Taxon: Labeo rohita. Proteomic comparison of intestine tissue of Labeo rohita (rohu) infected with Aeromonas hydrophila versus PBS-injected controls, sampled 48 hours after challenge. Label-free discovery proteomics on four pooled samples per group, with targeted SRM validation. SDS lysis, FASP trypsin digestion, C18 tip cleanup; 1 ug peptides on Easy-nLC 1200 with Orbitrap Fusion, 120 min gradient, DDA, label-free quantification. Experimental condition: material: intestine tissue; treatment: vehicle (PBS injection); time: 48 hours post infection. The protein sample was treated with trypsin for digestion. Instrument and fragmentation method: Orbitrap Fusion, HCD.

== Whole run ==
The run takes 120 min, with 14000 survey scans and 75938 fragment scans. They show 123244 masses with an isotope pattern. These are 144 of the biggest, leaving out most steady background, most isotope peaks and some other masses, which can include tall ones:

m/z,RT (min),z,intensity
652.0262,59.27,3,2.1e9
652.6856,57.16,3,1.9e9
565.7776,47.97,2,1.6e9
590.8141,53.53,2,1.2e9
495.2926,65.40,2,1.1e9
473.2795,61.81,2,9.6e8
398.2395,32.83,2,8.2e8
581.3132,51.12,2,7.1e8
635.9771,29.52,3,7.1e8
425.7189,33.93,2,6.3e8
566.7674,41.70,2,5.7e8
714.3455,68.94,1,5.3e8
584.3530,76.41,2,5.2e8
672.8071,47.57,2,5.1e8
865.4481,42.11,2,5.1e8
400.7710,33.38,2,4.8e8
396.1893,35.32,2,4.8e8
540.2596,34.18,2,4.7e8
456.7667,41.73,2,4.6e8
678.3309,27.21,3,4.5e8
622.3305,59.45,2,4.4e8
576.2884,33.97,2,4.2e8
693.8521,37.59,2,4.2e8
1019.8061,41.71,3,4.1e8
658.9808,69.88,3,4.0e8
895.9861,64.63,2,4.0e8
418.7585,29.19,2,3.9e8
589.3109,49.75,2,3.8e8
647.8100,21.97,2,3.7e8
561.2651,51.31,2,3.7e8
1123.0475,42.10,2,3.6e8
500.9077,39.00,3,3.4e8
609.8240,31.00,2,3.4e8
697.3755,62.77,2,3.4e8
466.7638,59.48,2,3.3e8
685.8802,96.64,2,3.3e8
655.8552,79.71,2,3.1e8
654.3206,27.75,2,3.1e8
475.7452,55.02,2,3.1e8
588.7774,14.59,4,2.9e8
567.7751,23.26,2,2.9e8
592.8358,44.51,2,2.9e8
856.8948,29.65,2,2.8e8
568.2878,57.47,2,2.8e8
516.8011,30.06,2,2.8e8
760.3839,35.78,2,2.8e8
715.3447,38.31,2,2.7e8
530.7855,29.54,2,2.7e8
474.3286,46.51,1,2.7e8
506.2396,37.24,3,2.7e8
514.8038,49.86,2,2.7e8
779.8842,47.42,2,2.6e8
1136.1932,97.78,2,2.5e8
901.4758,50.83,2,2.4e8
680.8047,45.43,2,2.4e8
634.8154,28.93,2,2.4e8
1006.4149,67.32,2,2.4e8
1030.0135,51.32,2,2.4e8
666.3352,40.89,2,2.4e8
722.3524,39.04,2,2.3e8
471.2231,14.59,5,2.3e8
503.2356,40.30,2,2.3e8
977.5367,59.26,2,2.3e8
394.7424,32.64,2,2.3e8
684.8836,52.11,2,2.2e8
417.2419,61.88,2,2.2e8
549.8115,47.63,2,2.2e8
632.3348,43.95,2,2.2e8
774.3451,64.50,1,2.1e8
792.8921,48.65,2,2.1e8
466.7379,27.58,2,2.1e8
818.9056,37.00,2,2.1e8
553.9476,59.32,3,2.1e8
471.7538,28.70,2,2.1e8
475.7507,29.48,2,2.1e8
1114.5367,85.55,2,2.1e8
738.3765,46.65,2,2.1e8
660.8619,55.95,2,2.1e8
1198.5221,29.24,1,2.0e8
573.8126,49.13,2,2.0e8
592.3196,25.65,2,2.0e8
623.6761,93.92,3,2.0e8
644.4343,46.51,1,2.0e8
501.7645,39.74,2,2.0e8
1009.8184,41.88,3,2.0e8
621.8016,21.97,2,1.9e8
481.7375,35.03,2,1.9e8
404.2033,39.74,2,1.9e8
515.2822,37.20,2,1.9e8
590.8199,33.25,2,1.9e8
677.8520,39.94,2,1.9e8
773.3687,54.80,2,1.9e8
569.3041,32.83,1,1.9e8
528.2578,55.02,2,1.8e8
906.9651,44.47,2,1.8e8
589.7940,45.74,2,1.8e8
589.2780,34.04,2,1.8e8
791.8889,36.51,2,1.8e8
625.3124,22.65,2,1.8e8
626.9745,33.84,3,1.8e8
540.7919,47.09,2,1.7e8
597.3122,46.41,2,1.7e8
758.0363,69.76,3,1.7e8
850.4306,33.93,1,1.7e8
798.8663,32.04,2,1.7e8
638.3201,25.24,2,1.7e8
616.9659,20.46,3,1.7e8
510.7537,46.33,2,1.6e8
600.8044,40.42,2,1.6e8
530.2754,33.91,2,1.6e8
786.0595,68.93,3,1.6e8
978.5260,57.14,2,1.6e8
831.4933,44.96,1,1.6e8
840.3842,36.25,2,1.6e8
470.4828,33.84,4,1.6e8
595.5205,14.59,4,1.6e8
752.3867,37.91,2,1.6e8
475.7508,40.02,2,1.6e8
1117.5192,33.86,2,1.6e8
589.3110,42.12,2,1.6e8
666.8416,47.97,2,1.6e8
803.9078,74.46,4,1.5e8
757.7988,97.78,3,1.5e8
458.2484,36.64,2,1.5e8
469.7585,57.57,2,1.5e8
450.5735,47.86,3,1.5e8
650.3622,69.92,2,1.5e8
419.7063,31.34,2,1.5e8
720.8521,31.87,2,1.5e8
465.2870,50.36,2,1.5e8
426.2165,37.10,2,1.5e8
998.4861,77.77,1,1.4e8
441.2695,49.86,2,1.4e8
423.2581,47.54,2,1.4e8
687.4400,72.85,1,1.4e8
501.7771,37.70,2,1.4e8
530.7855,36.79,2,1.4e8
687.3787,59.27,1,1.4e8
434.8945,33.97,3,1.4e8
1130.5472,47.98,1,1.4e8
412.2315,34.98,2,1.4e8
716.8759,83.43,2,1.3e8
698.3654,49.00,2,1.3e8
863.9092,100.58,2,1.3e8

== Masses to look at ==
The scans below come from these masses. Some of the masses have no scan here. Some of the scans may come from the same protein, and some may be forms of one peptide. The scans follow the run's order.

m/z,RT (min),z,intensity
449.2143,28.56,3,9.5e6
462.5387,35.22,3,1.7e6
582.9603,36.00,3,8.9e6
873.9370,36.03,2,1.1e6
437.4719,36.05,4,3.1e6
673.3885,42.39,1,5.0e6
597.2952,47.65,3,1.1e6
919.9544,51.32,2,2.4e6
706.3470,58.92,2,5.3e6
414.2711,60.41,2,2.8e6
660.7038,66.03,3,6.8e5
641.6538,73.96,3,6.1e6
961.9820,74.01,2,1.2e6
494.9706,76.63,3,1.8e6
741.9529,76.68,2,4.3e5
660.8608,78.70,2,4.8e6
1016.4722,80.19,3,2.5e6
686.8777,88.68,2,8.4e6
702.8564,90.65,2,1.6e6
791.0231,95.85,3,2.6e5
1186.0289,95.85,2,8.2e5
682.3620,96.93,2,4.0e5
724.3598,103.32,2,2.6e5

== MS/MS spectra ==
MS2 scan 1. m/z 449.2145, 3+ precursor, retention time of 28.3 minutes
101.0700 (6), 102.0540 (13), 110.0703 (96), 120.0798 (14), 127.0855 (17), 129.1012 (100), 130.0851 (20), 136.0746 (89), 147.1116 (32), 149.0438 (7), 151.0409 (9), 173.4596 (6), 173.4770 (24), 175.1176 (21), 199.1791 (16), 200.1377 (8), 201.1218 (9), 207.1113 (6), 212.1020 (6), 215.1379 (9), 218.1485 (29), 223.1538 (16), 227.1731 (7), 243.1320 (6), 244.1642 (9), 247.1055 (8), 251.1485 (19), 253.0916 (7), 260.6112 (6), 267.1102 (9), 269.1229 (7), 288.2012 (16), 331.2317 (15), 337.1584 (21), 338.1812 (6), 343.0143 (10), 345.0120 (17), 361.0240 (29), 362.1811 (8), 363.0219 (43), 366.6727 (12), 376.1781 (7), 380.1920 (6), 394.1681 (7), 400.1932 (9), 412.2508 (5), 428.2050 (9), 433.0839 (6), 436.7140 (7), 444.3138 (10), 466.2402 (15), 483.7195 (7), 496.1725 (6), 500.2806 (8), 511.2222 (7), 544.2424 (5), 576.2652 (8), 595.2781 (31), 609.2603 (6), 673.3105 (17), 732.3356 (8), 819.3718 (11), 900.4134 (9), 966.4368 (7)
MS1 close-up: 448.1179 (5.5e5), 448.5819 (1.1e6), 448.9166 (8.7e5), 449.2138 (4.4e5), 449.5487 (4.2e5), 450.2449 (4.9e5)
Candidates:
- HLEFSHEQYR	confident
Protein: N-acetylneuraminate-9-phosphate synthase (ROHU_026139, A0A498MGP0)
Assignments: y1 +R (175.1176), y2 +Y (338.1812), y3 +Q (466.2402), y4 +E (595.2781), y5 +H (732.3356), y5^2+ (366.6727), y6 +S (819.3718), y7 +F (966.4368), y7^2+ (483.7195), b2 +HL (251.1485), b3 +E (380.1920), b6^2+ +FSH (376.1781), b3-H2O (362.1811), a2 (223.1538), prec^2+ (673.3105), Q immonium (101.0700), E immonium (102.0540), H immonium (110.0703), F immonium (120.0798), Y immonium (136.0746)

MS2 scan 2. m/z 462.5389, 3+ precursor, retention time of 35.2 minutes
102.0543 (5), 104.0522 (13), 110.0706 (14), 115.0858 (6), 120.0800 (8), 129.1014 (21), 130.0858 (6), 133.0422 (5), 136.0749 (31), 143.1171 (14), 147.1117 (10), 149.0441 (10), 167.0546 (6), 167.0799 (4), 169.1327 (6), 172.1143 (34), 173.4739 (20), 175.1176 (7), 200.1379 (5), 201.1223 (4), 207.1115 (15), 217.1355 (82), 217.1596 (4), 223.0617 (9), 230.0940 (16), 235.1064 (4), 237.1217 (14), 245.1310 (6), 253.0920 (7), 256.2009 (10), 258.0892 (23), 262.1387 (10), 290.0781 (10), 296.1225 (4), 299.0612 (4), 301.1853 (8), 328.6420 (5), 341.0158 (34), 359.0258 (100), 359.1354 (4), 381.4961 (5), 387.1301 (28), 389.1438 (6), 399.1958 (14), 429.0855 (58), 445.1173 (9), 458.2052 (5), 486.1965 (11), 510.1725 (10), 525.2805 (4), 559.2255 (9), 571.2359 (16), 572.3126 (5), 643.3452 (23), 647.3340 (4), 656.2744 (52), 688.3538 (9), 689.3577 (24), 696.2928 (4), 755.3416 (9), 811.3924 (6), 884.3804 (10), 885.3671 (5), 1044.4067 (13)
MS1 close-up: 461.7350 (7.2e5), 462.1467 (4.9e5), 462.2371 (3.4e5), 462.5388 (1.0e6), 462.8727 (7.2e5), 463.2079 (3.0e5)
Candidates:
- MLPC[Carbamidomethyl]EVPC[Carbamidomethyl]HDK	confident
Protein: N-acetylneuraminate-9-phosphate synthase (ROHU_026139, A0A498MGP0)
Assignments: y1 +K (147.1117), y2 +D (262.1387), y3 +H (399.1958), y4 +C[Carbamidomethyl] (559.2255), y5 +P (656.2744), y5^2+ (328.6420), y6 +V (755.3416), y7 +E (884.3804), y8 +C[Carbamidomethyl] (1044.4067), y9^2+ +P (571.2359), b2 +ML (245.1310), y1-H2O (129.1014), y1-NH3 (130.0858), a2 (217.1355), int(PC[Carbamidomethyl]E) (387.1301), int(C[Carbamidomethyl]EV) (389.1438), int(PC[Carbamidomethyl]EV) (486.1965), int(PC[Carbamidomethyl]HD) (510.1725), E immonium (102.0543), M immonium (104.0522), H immonium (110.0706), C(cam) immonium (133.0422)

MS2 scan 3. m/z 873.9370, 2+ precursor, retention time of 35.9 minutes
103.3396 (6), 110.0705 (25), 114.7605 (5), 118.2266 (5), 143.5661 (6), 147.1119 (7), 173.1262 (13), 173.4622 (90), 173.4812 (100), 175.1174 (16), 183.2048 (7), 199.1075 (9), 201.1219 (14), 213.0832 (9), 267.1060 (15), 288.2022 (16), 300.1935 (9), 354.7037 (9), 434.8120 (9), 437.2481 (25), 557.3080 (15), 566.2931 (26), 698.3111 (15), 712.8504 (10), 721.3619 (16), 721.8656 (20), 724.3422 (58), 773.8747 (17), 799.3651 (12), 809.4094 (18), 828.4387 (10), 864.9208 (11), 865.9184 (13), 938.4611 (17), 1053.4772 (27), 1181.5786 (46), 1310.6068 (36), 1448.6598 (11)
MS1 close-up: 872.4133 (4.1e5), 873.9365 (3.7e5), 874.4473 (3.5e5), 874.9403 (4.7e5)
Candidates:
- SLVHEKDEAAYSEIR	confident
Protein: Proteasome activator complex subunit 2 (ROHU_016019, A0A498NMM5)
Assignments: y1 +R (175.1174), y2 +I (288.2022), y9 (1053.4772), y10 +K (1181.5786), y11 +E (1310.6068), y12^2+ +H (724.3422), y13^2+ +V (773.8747), b2 +SL (201.1219), b3 +V (300.1935), b4 +H (437.2481), b5 +E (566.2931), b7 +KD (809.4094), b8 +E (938.4611), a2 (173.1262), prec-H2O^2+ (864.9208), int(HE) (267.1060), H immonium (110.0705)

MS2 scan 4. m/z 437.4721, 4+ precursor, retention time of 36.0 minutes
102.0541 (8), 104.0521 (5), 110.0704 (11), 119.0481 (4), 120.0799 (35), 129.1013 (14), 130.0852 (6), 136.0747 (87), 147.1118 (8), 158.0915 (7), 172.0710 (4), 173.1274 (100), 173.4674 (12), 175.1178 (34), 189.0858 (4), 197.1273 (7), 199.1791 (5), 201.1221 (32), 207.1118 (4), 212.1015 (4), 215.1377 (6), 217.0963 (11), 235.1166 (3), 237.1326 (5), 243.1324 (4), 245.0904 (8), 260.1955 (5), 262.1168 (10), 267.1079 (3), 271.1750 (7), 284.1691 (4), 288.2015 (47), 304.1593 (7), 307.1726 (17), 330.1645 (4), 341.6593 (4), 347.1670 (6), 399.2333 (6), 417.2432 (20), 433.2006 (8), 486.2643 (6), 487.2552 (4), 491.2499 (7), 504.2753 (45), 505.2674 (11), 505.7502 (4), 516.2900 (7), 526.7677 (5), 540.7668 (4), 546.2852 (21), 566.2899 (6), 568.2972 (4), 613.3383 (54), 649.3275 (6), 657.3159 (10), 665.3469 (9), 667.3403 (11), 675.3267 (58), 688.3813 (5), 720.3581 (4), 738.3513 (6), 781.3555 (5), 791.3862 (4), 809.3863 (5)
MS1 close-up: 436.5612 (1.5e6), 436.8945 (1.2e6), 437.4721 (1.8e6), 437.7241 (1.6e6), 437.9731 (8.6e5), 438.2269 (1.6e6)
Same neutral mass as scan 3, in a different charge state and at about the same time. Recurring here: scan 3's b2, b5, y1 and y2.
Candidates:
- SLVHEKDEAAYSEIR	confident
Protein: Proteasome activator complex subunit 2 (ROHU_016019, A0A498NMM5)
Assignments: y1 +R (175.1178), y2 +I (288.2015), y3 +E (417.2432), y4 +S (504.2753), y5 +Y (667.3403), b2 +SL (201.1221), b5 +VHE (566.2899), b10^2+ (540.7668), y1-NH3 (158.0915), y2-NH3 (271.1750), y3-H2O (399.2333), y4-H2O (486.2643), y5-H2O (649.3275), y6-H2O (720.3581), a2 (173.1274), int(EI-CO) (215.1377), int(VH) (237.1326), int(EI) (243.1324), int(HE) (267.1079), int(SEI) (330.1645), E immonium (102.0541), H immonium (110.0704), Y immonium (136.0747)

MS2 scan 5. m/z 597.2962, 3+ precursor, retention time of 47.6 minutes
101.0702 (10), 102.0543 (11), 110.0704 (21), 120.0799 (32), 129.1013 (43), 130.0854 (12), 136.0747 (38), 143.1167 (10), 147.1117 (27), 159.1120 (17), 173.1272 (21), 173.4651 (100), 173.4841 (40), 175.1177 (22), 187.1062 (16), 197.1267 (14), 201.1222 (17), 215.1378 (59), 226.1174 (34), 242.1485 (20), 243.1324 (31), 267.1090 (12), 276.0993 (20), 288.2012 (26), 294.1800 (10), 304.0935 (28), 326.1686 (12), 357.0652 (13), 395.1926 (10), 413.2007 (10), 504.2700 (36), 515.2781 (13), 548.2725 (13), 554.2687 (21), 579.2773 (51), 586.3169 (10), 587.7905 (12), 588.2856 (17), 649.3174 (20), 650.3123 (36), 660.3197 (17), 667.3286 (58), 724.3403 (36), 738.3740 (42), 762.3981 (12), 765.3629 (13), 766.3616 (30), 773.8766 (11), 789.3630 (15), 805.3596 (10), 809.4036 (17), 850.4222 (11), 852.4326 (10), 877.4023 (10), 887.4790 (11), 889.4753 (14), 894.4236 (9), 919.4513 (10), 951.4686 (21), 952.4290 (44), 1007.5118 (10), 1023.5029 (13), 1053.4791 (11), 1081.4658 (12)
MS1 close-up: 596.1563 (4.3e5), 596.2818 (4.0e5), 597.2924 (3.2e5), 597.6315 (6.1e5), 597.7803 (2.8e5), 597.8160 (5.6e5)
Against scan 3, the neutral mass is about 43.01 Da heavier. The peaks in common include that scan's y1, y2, y9, y12^2+ and y13^2+.
Candidates:
- [Carbamyl]-SLVHEKDEAAYSEIR	likely
Protein: Proteasome activator complex subunit 2 (ROHU_016019, A0A498NMM5), if the peptide is right
Assignments: y1 +R (175.1177), y2 +I (288.2012), y4 +SE (504.2700), y5 +Y (667.3286), y6 +A (738.3740), y7 +A (809.4036), y9 +DE (1053.4791), y12^2+ +HEK (724.3403), y13^2+ +V (773.8766), y5-H2O (649.3174), y5-NH3 (650.3123), y13-NH3^2+ (765.3629), b2-H2O (226.1174), E immonium (102.0543), H immonium (110.0704), Y immonium (136.0747)

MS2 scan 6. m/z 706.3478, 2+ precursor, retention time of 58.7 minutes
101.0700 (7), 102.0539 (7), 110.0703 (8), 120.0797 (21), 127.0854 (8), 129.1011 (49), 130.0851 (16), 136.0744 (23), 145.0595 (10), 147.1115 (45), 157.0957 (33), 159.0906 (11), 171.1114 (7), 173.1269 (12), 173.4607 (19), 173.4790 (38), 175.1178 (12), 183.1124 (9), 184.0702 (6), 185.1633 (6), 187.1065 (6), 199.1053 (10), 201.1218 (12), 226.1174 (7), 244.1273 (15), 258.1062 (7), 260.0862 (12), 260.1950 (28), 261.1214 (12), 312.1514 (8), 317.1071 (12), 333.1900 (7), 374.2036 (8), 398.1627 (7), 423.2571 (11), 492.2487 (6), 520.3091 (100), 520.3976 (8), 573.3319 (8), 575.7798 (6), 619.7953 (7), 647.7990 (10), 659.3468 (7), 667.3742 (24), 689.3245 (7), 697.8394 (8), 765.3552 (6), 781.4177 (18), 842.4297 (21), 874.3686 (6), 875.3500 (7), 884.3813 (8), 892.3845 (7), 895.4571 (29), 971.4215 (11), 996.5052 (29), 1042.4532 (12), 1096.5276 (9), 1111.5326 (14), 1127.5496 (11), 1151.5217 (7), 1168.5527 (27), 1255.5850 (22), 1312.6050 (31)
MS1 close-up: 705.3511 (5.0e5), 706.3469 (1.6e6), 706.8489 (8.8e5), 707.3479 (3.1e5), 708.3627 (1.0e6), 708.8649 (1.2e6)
Candidates:
- VGSGDTNNFPYLK	confident
Protein: N-acetylneuraminate-9-phosphate synthase (ROHU_026139, A0A498MGP0)
Assignments: y1 +K (147.1115), y2 +L (260.1950), y3 +Y (423.2571), y4 +P (520.3091), y5 +F (667.3742), y6 +N (781.4177), y7 +N (895.4571), y8 +T (996.5052), y9 +D (1111.5326), y10 +G (1168.5527), y11 +S (1255.5850), y12 +G (1312.6050), b2 +VG (157.0957), b3 +S (244.1273), y1-NH3 (130.0851), y10-NH3 (1151.5217), y10-H2O^2+ (575.7798), y12-H2O^2+ (647.7990), b3-H2O (226.1174), b5-H2O (398.1627), b9-H2O (874.3686), b9-NH3 (875.3500), b10-H2O (971.4215), a2 (129.1011), int(GS) (145.0595), int(SGD) (260.0862), int(PY) (261.1214), int(GSGD) (317.1071), int(PYL) (374.2036), F immonium (120.0797), Y immonium (136.0744)

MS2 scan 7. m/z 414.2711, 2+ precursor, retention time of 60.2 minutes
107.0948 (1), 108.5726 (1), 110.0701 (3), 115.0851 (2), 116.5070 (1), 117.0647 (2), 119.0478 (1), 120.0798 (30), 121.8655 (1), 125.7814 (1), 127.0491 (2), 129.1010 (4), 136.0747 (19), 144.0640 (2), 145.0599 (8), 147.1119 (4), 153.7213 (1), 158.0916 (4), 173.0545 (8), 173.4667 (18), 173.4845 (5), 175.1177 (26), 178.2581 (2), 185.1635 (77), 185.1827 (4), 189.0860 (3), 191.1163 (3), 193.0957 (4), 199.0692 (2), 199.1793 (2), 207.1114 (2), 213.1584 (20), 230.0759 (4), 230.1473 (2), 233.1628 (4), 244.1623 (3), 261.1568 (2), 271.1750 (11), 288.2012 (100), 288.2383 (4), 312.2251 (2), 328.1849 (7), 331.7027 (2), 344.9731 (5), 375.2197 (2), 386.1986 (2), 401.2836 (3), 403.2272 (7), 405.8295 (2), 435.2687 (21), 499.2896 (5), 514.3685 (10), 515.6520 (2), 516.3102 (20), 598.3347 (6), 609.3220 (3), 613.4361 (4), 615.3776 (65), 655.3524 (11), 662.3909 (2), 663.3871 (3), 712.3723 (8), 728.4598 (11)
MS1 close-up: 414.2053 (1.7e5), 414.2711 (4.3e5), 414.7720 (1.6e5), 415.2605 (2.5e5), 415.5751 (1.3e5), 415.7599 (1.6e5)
Candidates:
- VIVLDIR	confident
Protein: Proteasome activator complex subunit 2 (ROHU_016019, A0A498NMM5)
Assignments: y1 +R (175.1177), y2 +I (288.2012), y3 +D (403.2272), y4 +L (516.3102), y5 +V (615.3776), y6 +I (728.4598), b2 +VI (213.1584), b3 +V (312.2251), y1-NH3 (158.0916), y2-NH3 (271.1750), y3-NH3 (386.1986), a2 (185.1635), int(VLD) (328.1849)

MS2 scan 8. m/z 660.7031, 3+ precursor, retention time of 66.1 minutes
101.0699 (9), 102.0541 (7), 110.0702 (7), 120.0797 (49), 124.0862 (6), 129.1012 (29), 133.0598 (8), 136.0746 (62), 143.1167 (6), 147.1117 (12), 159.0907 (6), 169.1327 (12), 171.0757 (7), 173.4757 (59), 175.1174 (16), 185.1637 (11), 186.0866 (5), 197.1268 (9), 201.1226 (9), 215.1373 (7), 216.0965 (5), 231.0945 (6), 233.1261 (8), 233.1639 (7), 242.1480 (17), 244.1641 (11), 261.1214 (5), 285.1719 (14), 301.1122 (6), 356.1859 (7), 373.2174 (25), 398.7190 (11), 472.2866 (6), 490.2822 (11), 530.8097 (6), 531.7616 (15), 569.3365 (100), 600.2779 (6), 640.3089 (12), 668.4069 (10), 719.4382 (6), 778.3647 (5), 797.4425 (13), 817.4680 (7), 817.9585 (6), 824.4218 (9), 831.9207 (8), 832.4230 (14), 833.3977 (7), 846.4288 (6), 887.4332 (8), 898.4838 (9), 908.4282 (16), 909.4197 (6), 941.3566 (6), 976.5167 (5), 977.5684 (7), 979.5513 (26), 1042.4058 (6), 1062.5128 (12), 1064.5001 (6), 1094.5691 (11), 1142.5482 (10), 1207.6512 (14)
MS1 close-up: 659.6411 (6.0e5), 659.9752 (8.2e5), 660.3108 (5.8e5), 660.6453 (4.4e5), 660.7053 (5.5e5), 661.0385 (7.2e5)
Candidates: unidentified

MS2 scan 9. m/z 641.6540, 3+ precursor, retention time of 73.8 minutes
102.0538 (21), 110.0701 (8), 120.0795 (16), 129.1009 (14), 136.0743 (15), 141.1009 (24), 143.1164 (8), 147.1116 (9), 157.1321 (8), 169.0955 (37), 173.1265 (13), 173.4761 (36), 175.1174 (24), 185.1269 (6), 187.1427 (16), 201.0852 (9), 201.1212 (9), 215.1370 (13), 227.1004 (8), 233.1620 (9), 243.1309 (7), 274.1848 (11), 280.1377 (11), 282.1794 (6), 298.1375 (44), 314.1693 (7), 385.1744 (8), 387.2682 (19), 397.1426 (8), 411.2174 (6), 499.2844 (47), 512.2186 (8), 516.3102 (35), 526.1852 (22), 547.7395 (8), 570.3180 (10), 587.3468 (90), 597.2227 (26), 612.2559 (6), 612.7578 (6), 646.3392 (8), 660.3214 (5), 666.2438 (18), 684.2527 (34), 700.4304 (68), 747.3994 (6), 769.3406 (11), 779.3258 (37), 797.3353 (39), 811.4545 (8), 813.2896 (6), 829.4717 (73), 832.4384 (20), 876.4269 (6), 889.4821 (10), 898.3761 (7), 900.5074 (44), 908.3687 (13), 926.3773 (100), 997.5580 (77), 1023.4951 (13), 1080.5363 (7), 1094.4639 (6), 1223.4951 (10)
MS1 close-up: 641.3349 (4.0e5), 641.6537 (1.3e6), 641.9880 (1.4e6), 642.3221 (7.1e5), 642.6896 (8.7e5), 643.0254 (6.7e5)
Candidates:
- GSDHEASLEPAELAELVR	confident
Protein: N-acetylneuraminate-9-phosphate synthase (ROHU_026139, A0A498MGP0)
Assignments: y1 +R (175.1174), y2 +V (274.1848), y3 +L (387.2682), y4 +E (516.3102), y5 +A (587.3468), y6 +L (700.4304), y7 +E (829.4717), y8 +A (900.5074), y9 +P (997.5580), y9^2+ (499.2844), b4 (397.1426), b5 +E (526.1852), b6 +A (597.2227), b7 +S (684.2527), b8 +L (797.3353), b9 +E (926.3773), b10^2+ +P (512.2186), b11 +A (1094.4639), b11^2+ (547.7395), b12^2+ +E (612.2559), y5-NH3 (570.3180), y7-H2O (811.4545), b7-H2O (666.2438), b8-H2O (779.3258), b9-H2O (908.3687), a8 (769.3406), int(PA-CO) (141.1009), int(LA-CO) (157.1321), int(PA) (169.0955), int(SL-CO) (173.1265), int(LA) (185.1269), int(EA) (201.0852), int(SL) (201.1212), int(LE-CO) (215.1370), int(EP) (227.1004), int(LE) (243.1309), int(EPA) (298.1375), int(AEL) (314.1693), int(LEPA) (411.2174), E immonium (102.0538), H immonium (110.0701), b12^2+ 13C (612.7578)

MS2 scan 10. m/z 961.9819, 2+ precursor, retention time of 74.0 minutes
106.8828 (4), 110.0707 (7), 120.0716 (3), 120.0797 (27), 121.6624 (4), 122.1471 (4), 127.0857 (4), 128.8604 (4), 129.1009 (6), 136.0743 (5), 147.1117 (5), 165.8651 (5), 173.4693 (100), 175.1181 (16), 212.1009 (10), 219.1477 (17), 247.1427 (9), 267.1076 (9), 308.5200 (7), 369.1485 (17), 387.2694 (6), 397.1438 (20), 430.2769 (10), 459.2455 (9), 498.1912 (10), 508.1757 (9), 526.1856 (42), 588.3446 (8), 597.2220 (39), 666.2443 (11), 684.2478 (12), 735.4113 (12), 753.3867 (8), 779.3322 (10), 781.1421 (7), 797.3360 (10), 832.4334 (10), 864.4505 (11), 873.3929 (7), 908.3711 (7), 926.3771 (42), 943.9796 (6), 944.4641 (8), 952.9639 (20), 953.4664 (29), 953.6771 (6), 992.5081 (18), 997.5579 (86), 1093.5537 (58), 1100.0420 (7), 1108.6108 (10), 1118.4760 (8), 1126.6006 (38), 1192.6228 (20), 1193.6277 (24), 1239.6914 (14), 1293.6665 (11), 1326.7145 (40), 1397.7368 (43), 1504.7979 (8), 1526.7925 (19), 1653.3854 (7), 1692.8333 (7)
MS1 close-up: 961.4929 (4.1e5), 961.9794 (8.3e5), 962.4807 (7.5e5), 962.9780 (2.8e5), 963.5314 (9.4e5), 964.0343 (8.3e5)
Same neutral mass as scan 9, at another charge and at about the same time. Recurring here: that scan's b5, b6, b7, b8, b9, y1, y3 and y9.
Candidates:
- GSDHEASLEPAELAELVR	probable
Protein: N-acetylneuraminate-9-phosphate synthase (ROHU_026139, A0A498MGP0)
Assignments: y1 +R (175.1181), y3 +LV (387.2694), y9 (997.5579), y10 +E (1126.6006), y11 +L (1239.6914), y12 +S (1326.7145), y14 +EA (1526.7925), y15^2+ +H (832.4334), b4 (397.1438), b5 +E (526.1856), b6 +A (597.2220), b7 +S (684.2478), b8 +L (797.3360), b9 +E (926.3771), b5-H2O (508.1757), b7-H2O (666.2443), b8-H2O (779.3322), b9-H2O (908.3711), a4 (369.1485), a5 (498.1912), prec-H2O^2+ (952.9639), int(HE) (267.1076), H immonium (110.0707), prec-H2O^2+ 13C (953.4664)

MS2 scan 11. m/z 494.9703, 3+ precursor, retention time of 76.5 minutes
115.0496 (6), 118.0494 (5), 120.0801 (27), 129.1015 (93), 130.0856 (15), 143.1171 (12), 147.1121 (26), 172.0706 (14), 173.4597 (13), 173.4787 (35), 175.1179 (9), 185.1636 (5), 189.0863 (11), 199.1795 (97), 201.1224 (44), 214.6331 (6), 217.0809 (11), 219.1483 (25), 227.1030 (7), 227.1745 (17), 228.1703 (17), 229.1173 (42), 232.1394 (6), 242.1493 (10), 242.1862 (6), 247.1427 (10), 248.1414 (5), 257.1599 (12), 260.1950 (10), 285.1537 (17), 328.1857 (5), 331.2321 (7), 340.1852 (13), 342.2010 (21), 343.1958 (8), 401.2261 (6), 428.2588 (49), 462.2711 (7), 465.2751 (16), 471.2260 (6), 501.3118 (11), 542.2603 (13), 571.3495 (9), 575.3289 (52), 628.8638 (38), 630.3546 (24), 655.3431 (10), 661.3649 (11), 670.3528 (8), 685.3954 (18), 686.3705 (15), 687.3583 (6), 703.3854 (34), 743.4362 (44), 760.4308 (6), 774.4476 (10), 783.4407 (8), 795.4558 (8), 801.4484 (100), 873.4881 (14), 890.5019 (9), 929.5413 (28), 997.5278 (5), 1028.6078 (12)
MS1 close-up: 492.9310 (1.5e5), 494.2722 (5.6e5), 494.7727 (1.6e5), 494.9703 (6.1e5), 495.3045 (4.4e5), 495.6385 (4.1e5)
Candidates:
- LLDIVKPEIMALK	confident
Protein: Proteasome activator complex subunit 2 (ROHU_016019, A0A498NMM5)
Assignments: y1 +K (147.1121), y2 +L (260.1950), y3 +A (331.2321), y4 +M (462.2711), y7 +PEI (801.4484), y7^2+ (401.2261), y8 +K (929.5413), y8^2+ (465.2751), y9 +V (1028.6078), y10^2+ +I (571.3495), y11^2+ +D (628.8638), b2 +LL (227.1745), b3 +D (342.2010), y1-H2O (129.1015), y1-NH3 (130.0856), y2-H2O (242.1862), y7-H2O (783.4407), a2 (199.1795), int(DIV) (328.1857), int(PEI) (340.1852), int(PEIM) (471.2260), int(PEIMA) (542.2603), int(PEIMAL) (655.3431)

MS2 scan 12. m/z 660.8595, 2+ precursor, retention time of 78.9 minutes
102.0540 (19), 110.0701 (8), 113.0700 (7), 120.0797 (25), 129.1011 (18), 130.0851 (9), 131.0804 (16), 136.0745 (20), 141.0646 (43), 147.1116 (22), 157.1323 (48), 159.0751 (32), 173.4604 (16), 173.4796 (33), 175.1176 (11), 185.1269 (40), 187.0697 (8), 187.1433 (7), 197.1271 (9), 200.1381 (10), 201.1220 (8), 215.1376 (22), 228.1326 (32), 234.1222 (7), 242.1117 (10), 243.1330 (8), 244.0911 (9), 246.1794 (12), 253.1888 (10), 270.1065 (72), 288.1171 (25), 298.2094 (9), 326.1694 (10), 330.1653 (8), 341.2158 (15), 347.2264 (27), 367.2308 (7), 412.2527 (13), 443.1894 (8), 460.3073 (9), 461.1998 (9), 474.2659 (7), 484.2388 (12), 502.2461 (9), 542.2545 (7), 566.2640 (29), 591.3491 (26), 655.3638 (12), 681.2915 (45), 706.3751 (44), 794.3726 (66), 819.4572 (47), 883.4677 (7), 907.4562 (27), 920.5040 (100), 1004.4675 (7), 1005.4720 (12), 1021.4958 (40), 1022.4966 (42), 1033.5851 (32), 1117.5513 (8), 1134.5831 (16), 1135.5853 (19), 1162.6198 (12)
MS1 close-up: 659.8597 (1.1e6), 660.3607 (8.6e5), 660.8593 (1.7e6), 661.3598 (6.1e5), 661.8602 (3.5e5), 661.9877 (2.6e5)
Candidates:
- GTELTLDMLTVK	confident
Protein: N-acetylneuraminate-9-phosphate synthase (ROHU_026139, A0A498MGP0)
Assignments: y1 +K (147.1116), y2 +V (246.1794), y3 +T (347.2264), y4 +L (460.3073), y5 +M (591.3491), y6 +D (706.3751), y7 +L (819.4572), y8 +T (920.5040), y9 +L (1033.5851), y10 +E (1162.6198), b2 +GT (159.0751), b3 +E (288.1171), b5 +LT (502.2461), y1-H2O (129.1011), y1-NH3 (130.0851), b2-H2O (141.0646), b3-H2O (270.1065), b5-H2O (484.2388), a2 (131.0804), int(LT-CO) (187.1433), int(LT-H2O) (197.1271), int(TV) (201.1220), int(LT) (215.1376), int(EL) (243.1330), int(TLD) (330.1653), int(TLDM) (461.1998), E immonium (102.0540)
Probably co-isolated: ALLNLLDNYNR [z=2] - y1 (175.1176), b2 (185.1269), b3 (298.2094), b4 (412.2527), y4 (566.2640), y5 (681.2915), y6 (794.3726), y7 (907.4562), y8 (1021.4958), y9 (1134.5831)

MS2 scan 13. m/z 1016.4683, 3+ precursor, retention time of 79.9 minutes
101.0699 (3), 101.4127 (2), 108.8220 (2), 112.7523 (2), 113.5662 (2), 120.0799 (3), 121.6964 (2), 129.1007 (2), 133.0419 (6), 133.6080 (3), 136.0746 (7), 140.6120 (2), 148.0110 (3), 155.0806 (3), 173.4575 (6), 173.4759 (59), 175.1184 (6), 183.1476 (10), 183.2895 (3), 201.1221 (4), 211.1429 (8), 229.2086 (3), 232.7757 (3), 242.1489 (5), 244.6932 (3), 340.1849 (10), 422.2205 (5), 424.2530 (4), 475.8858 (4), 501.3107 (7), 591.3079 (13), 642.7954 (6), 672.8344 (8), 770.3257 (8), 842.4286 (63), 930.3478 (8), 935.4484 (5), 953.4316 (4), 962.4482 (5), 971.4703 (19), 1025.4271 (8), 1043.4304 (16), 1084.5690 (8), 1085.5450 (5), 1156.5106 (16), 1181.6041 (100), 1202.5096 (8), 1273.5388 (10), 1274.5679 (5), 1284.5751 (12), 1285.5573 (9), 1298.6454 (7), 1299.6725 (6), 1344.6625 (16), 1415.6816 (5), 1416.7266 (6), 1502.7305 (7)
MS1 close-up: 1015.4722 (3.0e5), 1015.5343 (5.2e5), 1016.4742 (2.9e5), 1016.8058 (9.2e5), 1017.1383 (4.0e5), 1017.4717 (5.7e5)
Candidates:
- EHNQNFC[Carbamidomethyl]ILQC[Carbamidomethyl]TSAYPLEPEDVNLR	confident
Protein: N-acetylneuraminate-9-phosphate synthase (ROHU_026139, A0A498MGP0)
Assignments: y1 +R (175.1184), y4 +VNL (501.3107), y7 +PED (842.4286), y8 +E (971.4703), y9 +L (1084.5690), y10 +P (1181.6041), y10^2+ (591.3079), y11 +Y (1344.6625), y11^2+ (672.8344), y12 +A (1415.6816), y13 +S (1502.7305), b6 (770.3257), b7 +C[Carbamidomethyl] (930.3478), b8 +I (1043.4304), b9 +L (1156.5106), b10 +Q (1284.5751), b10^2+ (642.7954), b8-H2O (1025.4271), int(PL-CO) (183.1476), int(PL) (211.1429), int(LQ) (242.1489), int(PLE) (340.1849), Q immonium (101.0699), F immonium (120.0799), C(cam) immonium (133.0419), Y immonium (136.0746)

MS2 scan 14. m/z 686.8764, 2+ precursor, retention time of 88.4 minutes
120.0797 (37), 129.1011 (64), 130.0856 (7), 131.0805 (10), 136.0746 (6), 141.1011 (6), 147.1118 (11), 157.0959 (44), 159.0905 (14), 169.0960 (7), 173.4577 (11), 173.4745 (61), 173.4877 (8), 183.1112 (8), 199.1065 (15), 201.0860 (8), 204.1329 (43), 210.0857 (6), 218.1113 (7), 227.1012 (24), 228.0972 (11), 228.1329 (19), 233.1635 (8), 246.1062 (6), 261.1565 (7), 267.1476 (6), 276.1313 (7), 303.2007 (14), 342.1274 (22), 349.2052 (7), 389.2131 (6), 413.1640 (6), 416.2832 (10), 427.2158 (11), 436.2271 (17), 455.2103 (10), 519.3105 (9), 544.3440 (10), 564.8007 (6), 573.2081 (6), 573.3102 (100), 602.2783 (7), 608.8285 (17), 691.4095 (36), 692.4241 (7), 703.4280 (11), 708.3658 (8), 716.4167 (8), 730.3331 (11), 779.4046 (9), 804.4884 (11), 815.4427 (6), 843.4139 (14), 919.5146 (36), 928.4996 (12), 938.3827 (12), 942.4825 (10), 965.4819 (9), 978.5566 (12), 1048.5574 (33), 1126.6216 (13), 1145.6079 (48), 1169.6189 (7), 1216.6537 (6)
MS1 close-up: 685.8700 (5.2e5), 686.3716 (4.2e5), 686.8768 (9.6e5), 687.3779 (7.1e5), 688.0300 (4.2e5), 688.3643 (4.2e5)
Candidates:
- GVAPEDIFQLVGK	confident
Protein: N-acetylneuraminate-9-phosphate synthase (ROHU_026139, A0A498MGP0)
Assignments: y1 +K (147.1118), y2 +G (204.1329), y3 +V (303.2007), y4 +L (416.2832), y5 +Q (544.3440), y6 +F (691.4095), y7 +I (804.4884), y8 +D (919.5146), y9 +E (1048.5574), y10 +P (1145.6079), y10^2+ (573.3102), y11 +A (1216.6537), y11^2+ (608.8285), b2 +GV (157.0959), b3 +A (228.1329), b11 (1169.6189), y1-NH3 (130.0856), y10-NH3^2+ (564.8007), a2 (129.1011), int(AP-CO) (141.1011), int(AP) (169.0960), int(PE-CO) (199.1065), int(PE) (227.1012), int(IF-CO) (233.1635), int(IF) (261.1565), int(FQ) (276.1313), int(PED) (342.1274), int(IFQ) (389.2131), int(APED) (413.1640), int(PEDI) (455.2103), int(PEDIF) (602.2783), int(PEDIFQ) (730.3331), F immonium (120.0797)

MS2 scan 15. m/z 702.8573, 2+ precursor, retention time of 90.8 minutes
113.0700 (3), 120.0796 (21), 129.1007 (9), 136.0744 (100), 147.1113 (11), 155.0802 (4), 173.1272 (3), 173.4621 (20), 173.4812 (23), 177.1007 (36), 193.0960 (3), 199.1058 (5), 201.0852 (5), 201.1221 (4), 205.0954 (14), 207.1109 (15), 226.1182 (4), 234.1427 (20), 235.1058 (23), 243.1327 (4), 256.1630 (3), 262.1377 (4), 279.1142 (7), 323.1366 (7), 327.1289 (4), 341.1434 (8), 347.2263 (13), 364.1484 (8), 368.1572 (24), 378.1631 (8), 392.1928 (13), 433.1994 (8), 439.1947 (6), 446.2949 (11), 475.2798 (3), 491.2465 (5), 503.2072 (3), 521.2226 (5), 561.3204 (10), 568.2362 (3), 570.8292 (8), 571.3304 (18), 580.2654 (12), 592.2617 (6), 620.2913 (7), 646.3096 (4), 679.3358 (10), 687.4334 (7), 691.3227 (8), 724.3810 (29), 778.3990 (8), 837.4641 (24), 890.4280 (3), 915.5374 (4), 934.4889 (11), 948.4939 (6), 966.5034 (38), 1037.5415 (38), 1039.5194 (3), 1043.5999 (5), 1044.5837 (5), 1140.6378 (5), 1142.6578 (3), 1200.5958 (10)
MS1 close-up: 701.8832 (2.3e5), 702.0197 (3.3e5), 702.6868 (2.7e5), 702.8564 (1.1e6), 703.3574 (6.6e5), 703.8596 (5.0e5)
Candidates:
- GFYAELYDVISK	confident
Protein: Proteasome activator complex subunit 2 (ROHU_016019, A0A498NMM5)
Assignments: y1 +K (147.1113), y2 +S (234.1427), y3 +I (347.2263), y4 +V (446.2949), y5 +D (561.3204), y6 +Y (724.3810), y7 +L (837.4641), y8 +E (966.5034), y9 +A (1037.5415), y10 +Y (1200.5958), b2 +GF (205.0954), b3 +Y (368.1572), b4 +A (439.1947), b5 +E (568.2362), y1-H2O (129.1007), y8-H2O (948.4939), a2 (177.1007), int(IS-CO) (173.1272), int(AE) (201.0852), int(IS) (201.1221), int(YA-CO) (207.1109), int(YA) (235.1058), int(EL) (243.1327), int(YAE) (364.1484), int(YDV) (378.1631), int(LYDV) (491.2465), int(ELYD) (521.2226), F immonium (120.0796), Y immonium (136.0744)
Probably co-isolated: DFPGADIIVSQIK [z=2] - y4 (475.2798), y6 (687.4334), y8 (915.5374), y10 (1043.5999)

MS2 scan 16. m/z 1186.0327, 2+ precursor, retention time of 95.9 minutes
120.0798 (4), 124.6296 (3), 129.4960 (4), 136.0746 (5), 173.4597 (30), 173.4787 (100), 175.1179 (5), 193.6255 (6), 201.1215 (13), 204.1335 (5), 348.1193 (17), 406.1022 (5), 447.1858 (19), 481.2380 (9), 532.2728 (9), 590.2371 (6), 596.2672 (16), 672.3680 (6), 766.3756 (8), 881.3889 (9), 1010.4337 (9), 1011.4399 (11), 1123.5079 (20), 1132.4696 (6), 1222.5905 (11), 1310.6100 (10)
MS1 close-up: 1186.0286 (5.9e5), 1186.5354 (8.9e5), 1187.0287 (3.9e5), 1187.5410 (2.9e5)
Candidates:
- VTMDIEEDESVIEDAVDNYGK	confident
Protein: N-acetylneuraminate-9-phosphate synthase (ROHU_026139, A0A498MGP0)
Assignments: y2 +GK (204.1335), y4 +NY (481.2380), y5 +D (596.2672), y7 +AV (766.3756), y8 +D (881.3889), y9 +E (1010.4337), y10 +I (1123.5079), y11 +V (1222.5905), b2 +VT (201.1215), b4 +MD (447.1858), y18-H2O^2+ (1011.4399), int(TMD) (348.1193), Y immonium (136.0746)

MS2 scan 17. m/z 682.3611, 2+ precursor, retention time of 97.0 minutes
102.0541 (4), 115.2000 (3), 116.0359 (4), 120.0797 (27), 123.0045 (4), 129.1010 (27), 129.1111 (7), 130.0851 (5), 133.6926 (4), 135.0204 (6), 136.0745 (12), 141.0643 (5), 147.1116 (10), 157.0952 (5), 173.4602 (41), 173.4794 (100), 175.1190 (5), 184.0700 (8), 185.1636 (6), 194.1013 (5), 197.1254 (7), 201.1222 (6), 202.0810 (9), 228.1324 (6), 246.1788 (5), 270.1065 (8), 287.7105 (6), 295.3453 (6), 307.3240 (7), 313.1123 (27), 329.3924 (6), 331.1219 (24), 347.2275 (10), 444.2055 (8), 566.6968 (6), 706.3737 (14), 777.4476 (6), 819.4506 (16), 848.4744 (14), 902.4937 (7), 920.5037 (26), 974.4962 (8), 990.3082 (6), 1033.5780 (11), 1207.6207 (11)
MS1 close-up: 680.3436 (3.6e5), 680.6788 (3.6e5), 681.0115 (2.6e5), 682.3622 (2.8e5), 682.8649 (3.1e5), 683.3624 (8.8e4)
Against scan 12, the neutral mass is about 43.00 Da heavier. Recurring here: scan 12's y1, y2, y3, y6, y7, y8 and y9. Shifted by that mass: scan 12's b2 to 202.0810, b3 to 331.1219.
Candidates:
- [Carbamyl]-GTELTLDMLTVK	probable
Protein: N-acetylneuraminate-9-phosphate synthase (ROHU_026139, A0A498MGP0)
Assignments: y1 +K (147.1116), y2 +V (246.1788), y3 +T (347.2275), y6 +DML (706.3737), y7 +L (819.4506), y8 +T (920.5037), y9 +L (1033.5780), b2 +[Carbamyl]-GT (202.0810), b3 +E (331.1219), b4 +L (444.2055), y1-H2O (129.1010), y1-NH3 (130.0851), y8-H2O (902.4937), b2-H2O (184.0700), b3-H2O (313.1123), E immonium (102.0541)

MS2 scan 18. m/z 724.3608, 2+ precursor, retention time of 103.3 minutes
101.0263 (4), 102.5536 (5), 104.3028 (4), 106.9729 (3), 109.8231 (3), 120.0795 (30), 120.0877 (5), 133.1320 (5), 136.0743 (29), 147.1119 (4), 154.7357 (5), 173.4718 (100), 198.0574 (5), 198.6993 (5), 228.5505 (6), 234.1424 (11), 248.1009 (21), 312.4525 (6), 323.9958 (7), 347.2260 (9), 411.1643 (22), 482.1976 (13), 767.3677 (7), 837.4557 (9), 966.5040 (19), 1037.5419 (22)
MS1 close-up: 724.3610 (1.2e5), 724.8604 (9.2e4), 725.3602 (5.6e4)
Compared with scan 15, this peptide measures about 43.01 Da heavier. Recurring here: that scan's y1, y2, y3, y7, y8 and y9. Shifted by that mass: scan 15's b2 to 248.1009, b3 to 411.1643, b4 to 482.1976.
Candidates:
- [Carbamyl]-GFYAELYDVISK	probable
Protein: Proteasome activator complex subunit 2 (ROHU_016019, A0A498NMM5)
Assignments: y1 +K (147.1119), y2 +S (234.1424), y3 +I (347.2260), y7 (837.4557), y8 +E (966.5040), y9 +A (1037.5419), b2 +[Carbamyl]-GF (248.1009), b3 +Y (411.1643), b4 +A (482.1976), F immonium (120.0795), Y immonium (136.0743)

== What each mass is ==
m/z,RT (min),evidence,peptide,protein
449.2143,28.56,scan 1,HLEFSHEQYR,N-acetylneuraminate-9-phosphate synthase (A0A498MGP0)
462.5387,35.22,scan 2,MLPC[Carbamidomethyl]EVPC[Carbamidomethyl]HDK,N-acetylneuraminate-9-phosphate synthase (A0A498MGP0)
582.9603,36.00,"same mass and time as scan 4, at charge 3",SLVHEKDEAAYSEIR,Proteasome activator complex subunit 2 (A0A498NMM5)
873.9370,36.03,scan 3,SLVHEKDEAAYSEIR,Proteasome activator complex subunit 2 (A0A498NMM5)
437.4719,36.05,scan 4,SLVHEKDEAAYSEIR,Proteasome activator complex subunit 2 (A0A498NMM5)
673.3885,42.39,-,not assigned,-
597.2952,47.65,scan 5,[Carbamyl]-SLVHEKDEAAYSEIR (uncertain),"Proteasome activator complex subunit 2 (A0A498NMM5), if the peptide is right"
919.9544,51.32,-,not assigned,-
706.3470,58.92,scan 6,VGSGDTNNFPYLK,N-acetylneuraminate-9-phosphate synthase (A0A498MGP0)
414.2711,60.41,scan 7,VIVLDIR,Proteasome activator complex subunit 2 (A0A498NMM5)
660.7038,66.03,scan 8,not assigned,-
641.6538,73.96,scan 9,GSDHEASLEPAELAELVR,N-acetylneuraminate-9-phosphate synthase (A0A498MGP0)
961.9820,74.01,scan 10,GSDHEASLEPAELAELVR,N-acetylneuraminate-9-phosphate synthase (A0A498MGP0)
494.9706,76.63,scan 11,LLDIVKPEIMALK,Proteasome activator complex subunit 2 (A0A498NMM5)
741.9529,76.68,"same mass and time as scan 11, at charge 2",LLDIVKPEIMALK,Proteasome activator complex subunit 2 (A0A498NMM5)
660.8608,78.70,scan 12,GTELTLDMLTVK,N-acetylneuraminate-9-phosphate synthase (A0A498MGP0)
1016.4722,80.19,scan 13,EHNQNFC[Carbamidomethyl]ILQC[Carbamidomethyl]TSAYPLEPEDVNLR,N-acetylneuraminate-9-phosphate synthase (A0A498MGP0)
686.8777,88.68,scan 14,GVAPEDIFQLVGK,N-acetylneuraminate-9-phosphate synthase (A0A498MGP0)
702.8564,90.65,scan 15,GFYAELYDVISK,Proteasome activator complex subunit 2 (A0A498NMM5)
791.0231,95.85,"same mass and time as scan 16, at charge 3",VTMDIEEDESVIEDAVDNYGK,N-acetylneuraminate-9-phosphate synthase (A0A498MGP0)
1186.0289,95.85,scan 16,VTMDIEEDESVIEDAVDNYGK,N-acetylneuraminate-9-phosphate synthase (A0A498MGP0)
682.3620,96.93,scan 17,[Carbamyl]-GTELTLDMLTVK,N-acetylneuraminate-9-phosphate synthase (A0A498MGP0)
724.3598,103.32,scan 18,[Carbamyl]-GFYAELYDVISK,Proteasome activator complex subunit 2 (A0A498NMM5)

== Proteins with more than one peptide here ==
- Scans 1, 2, 6, 9, 10, 12, 13, 14, 16 and 17: 8 peptides of N-acetylneuraminate-9-phosphate synthase (ROHU_026139, A0A498MGP0). These scans cover residues 76-85, 121-133, 163-187, 236-253, 269-279, 293-304, 310-322 and 324-344 of its 348 residues.
- Scans 3, 4, 7, 11, 15 and 18: 4 peptides of Proteasome activator complex subunit 2 (ROHU_016019, A0A498NMM5). These scans cover residues 76-88 and 162-195 of its 212 residues. Scan 5 may belong here too.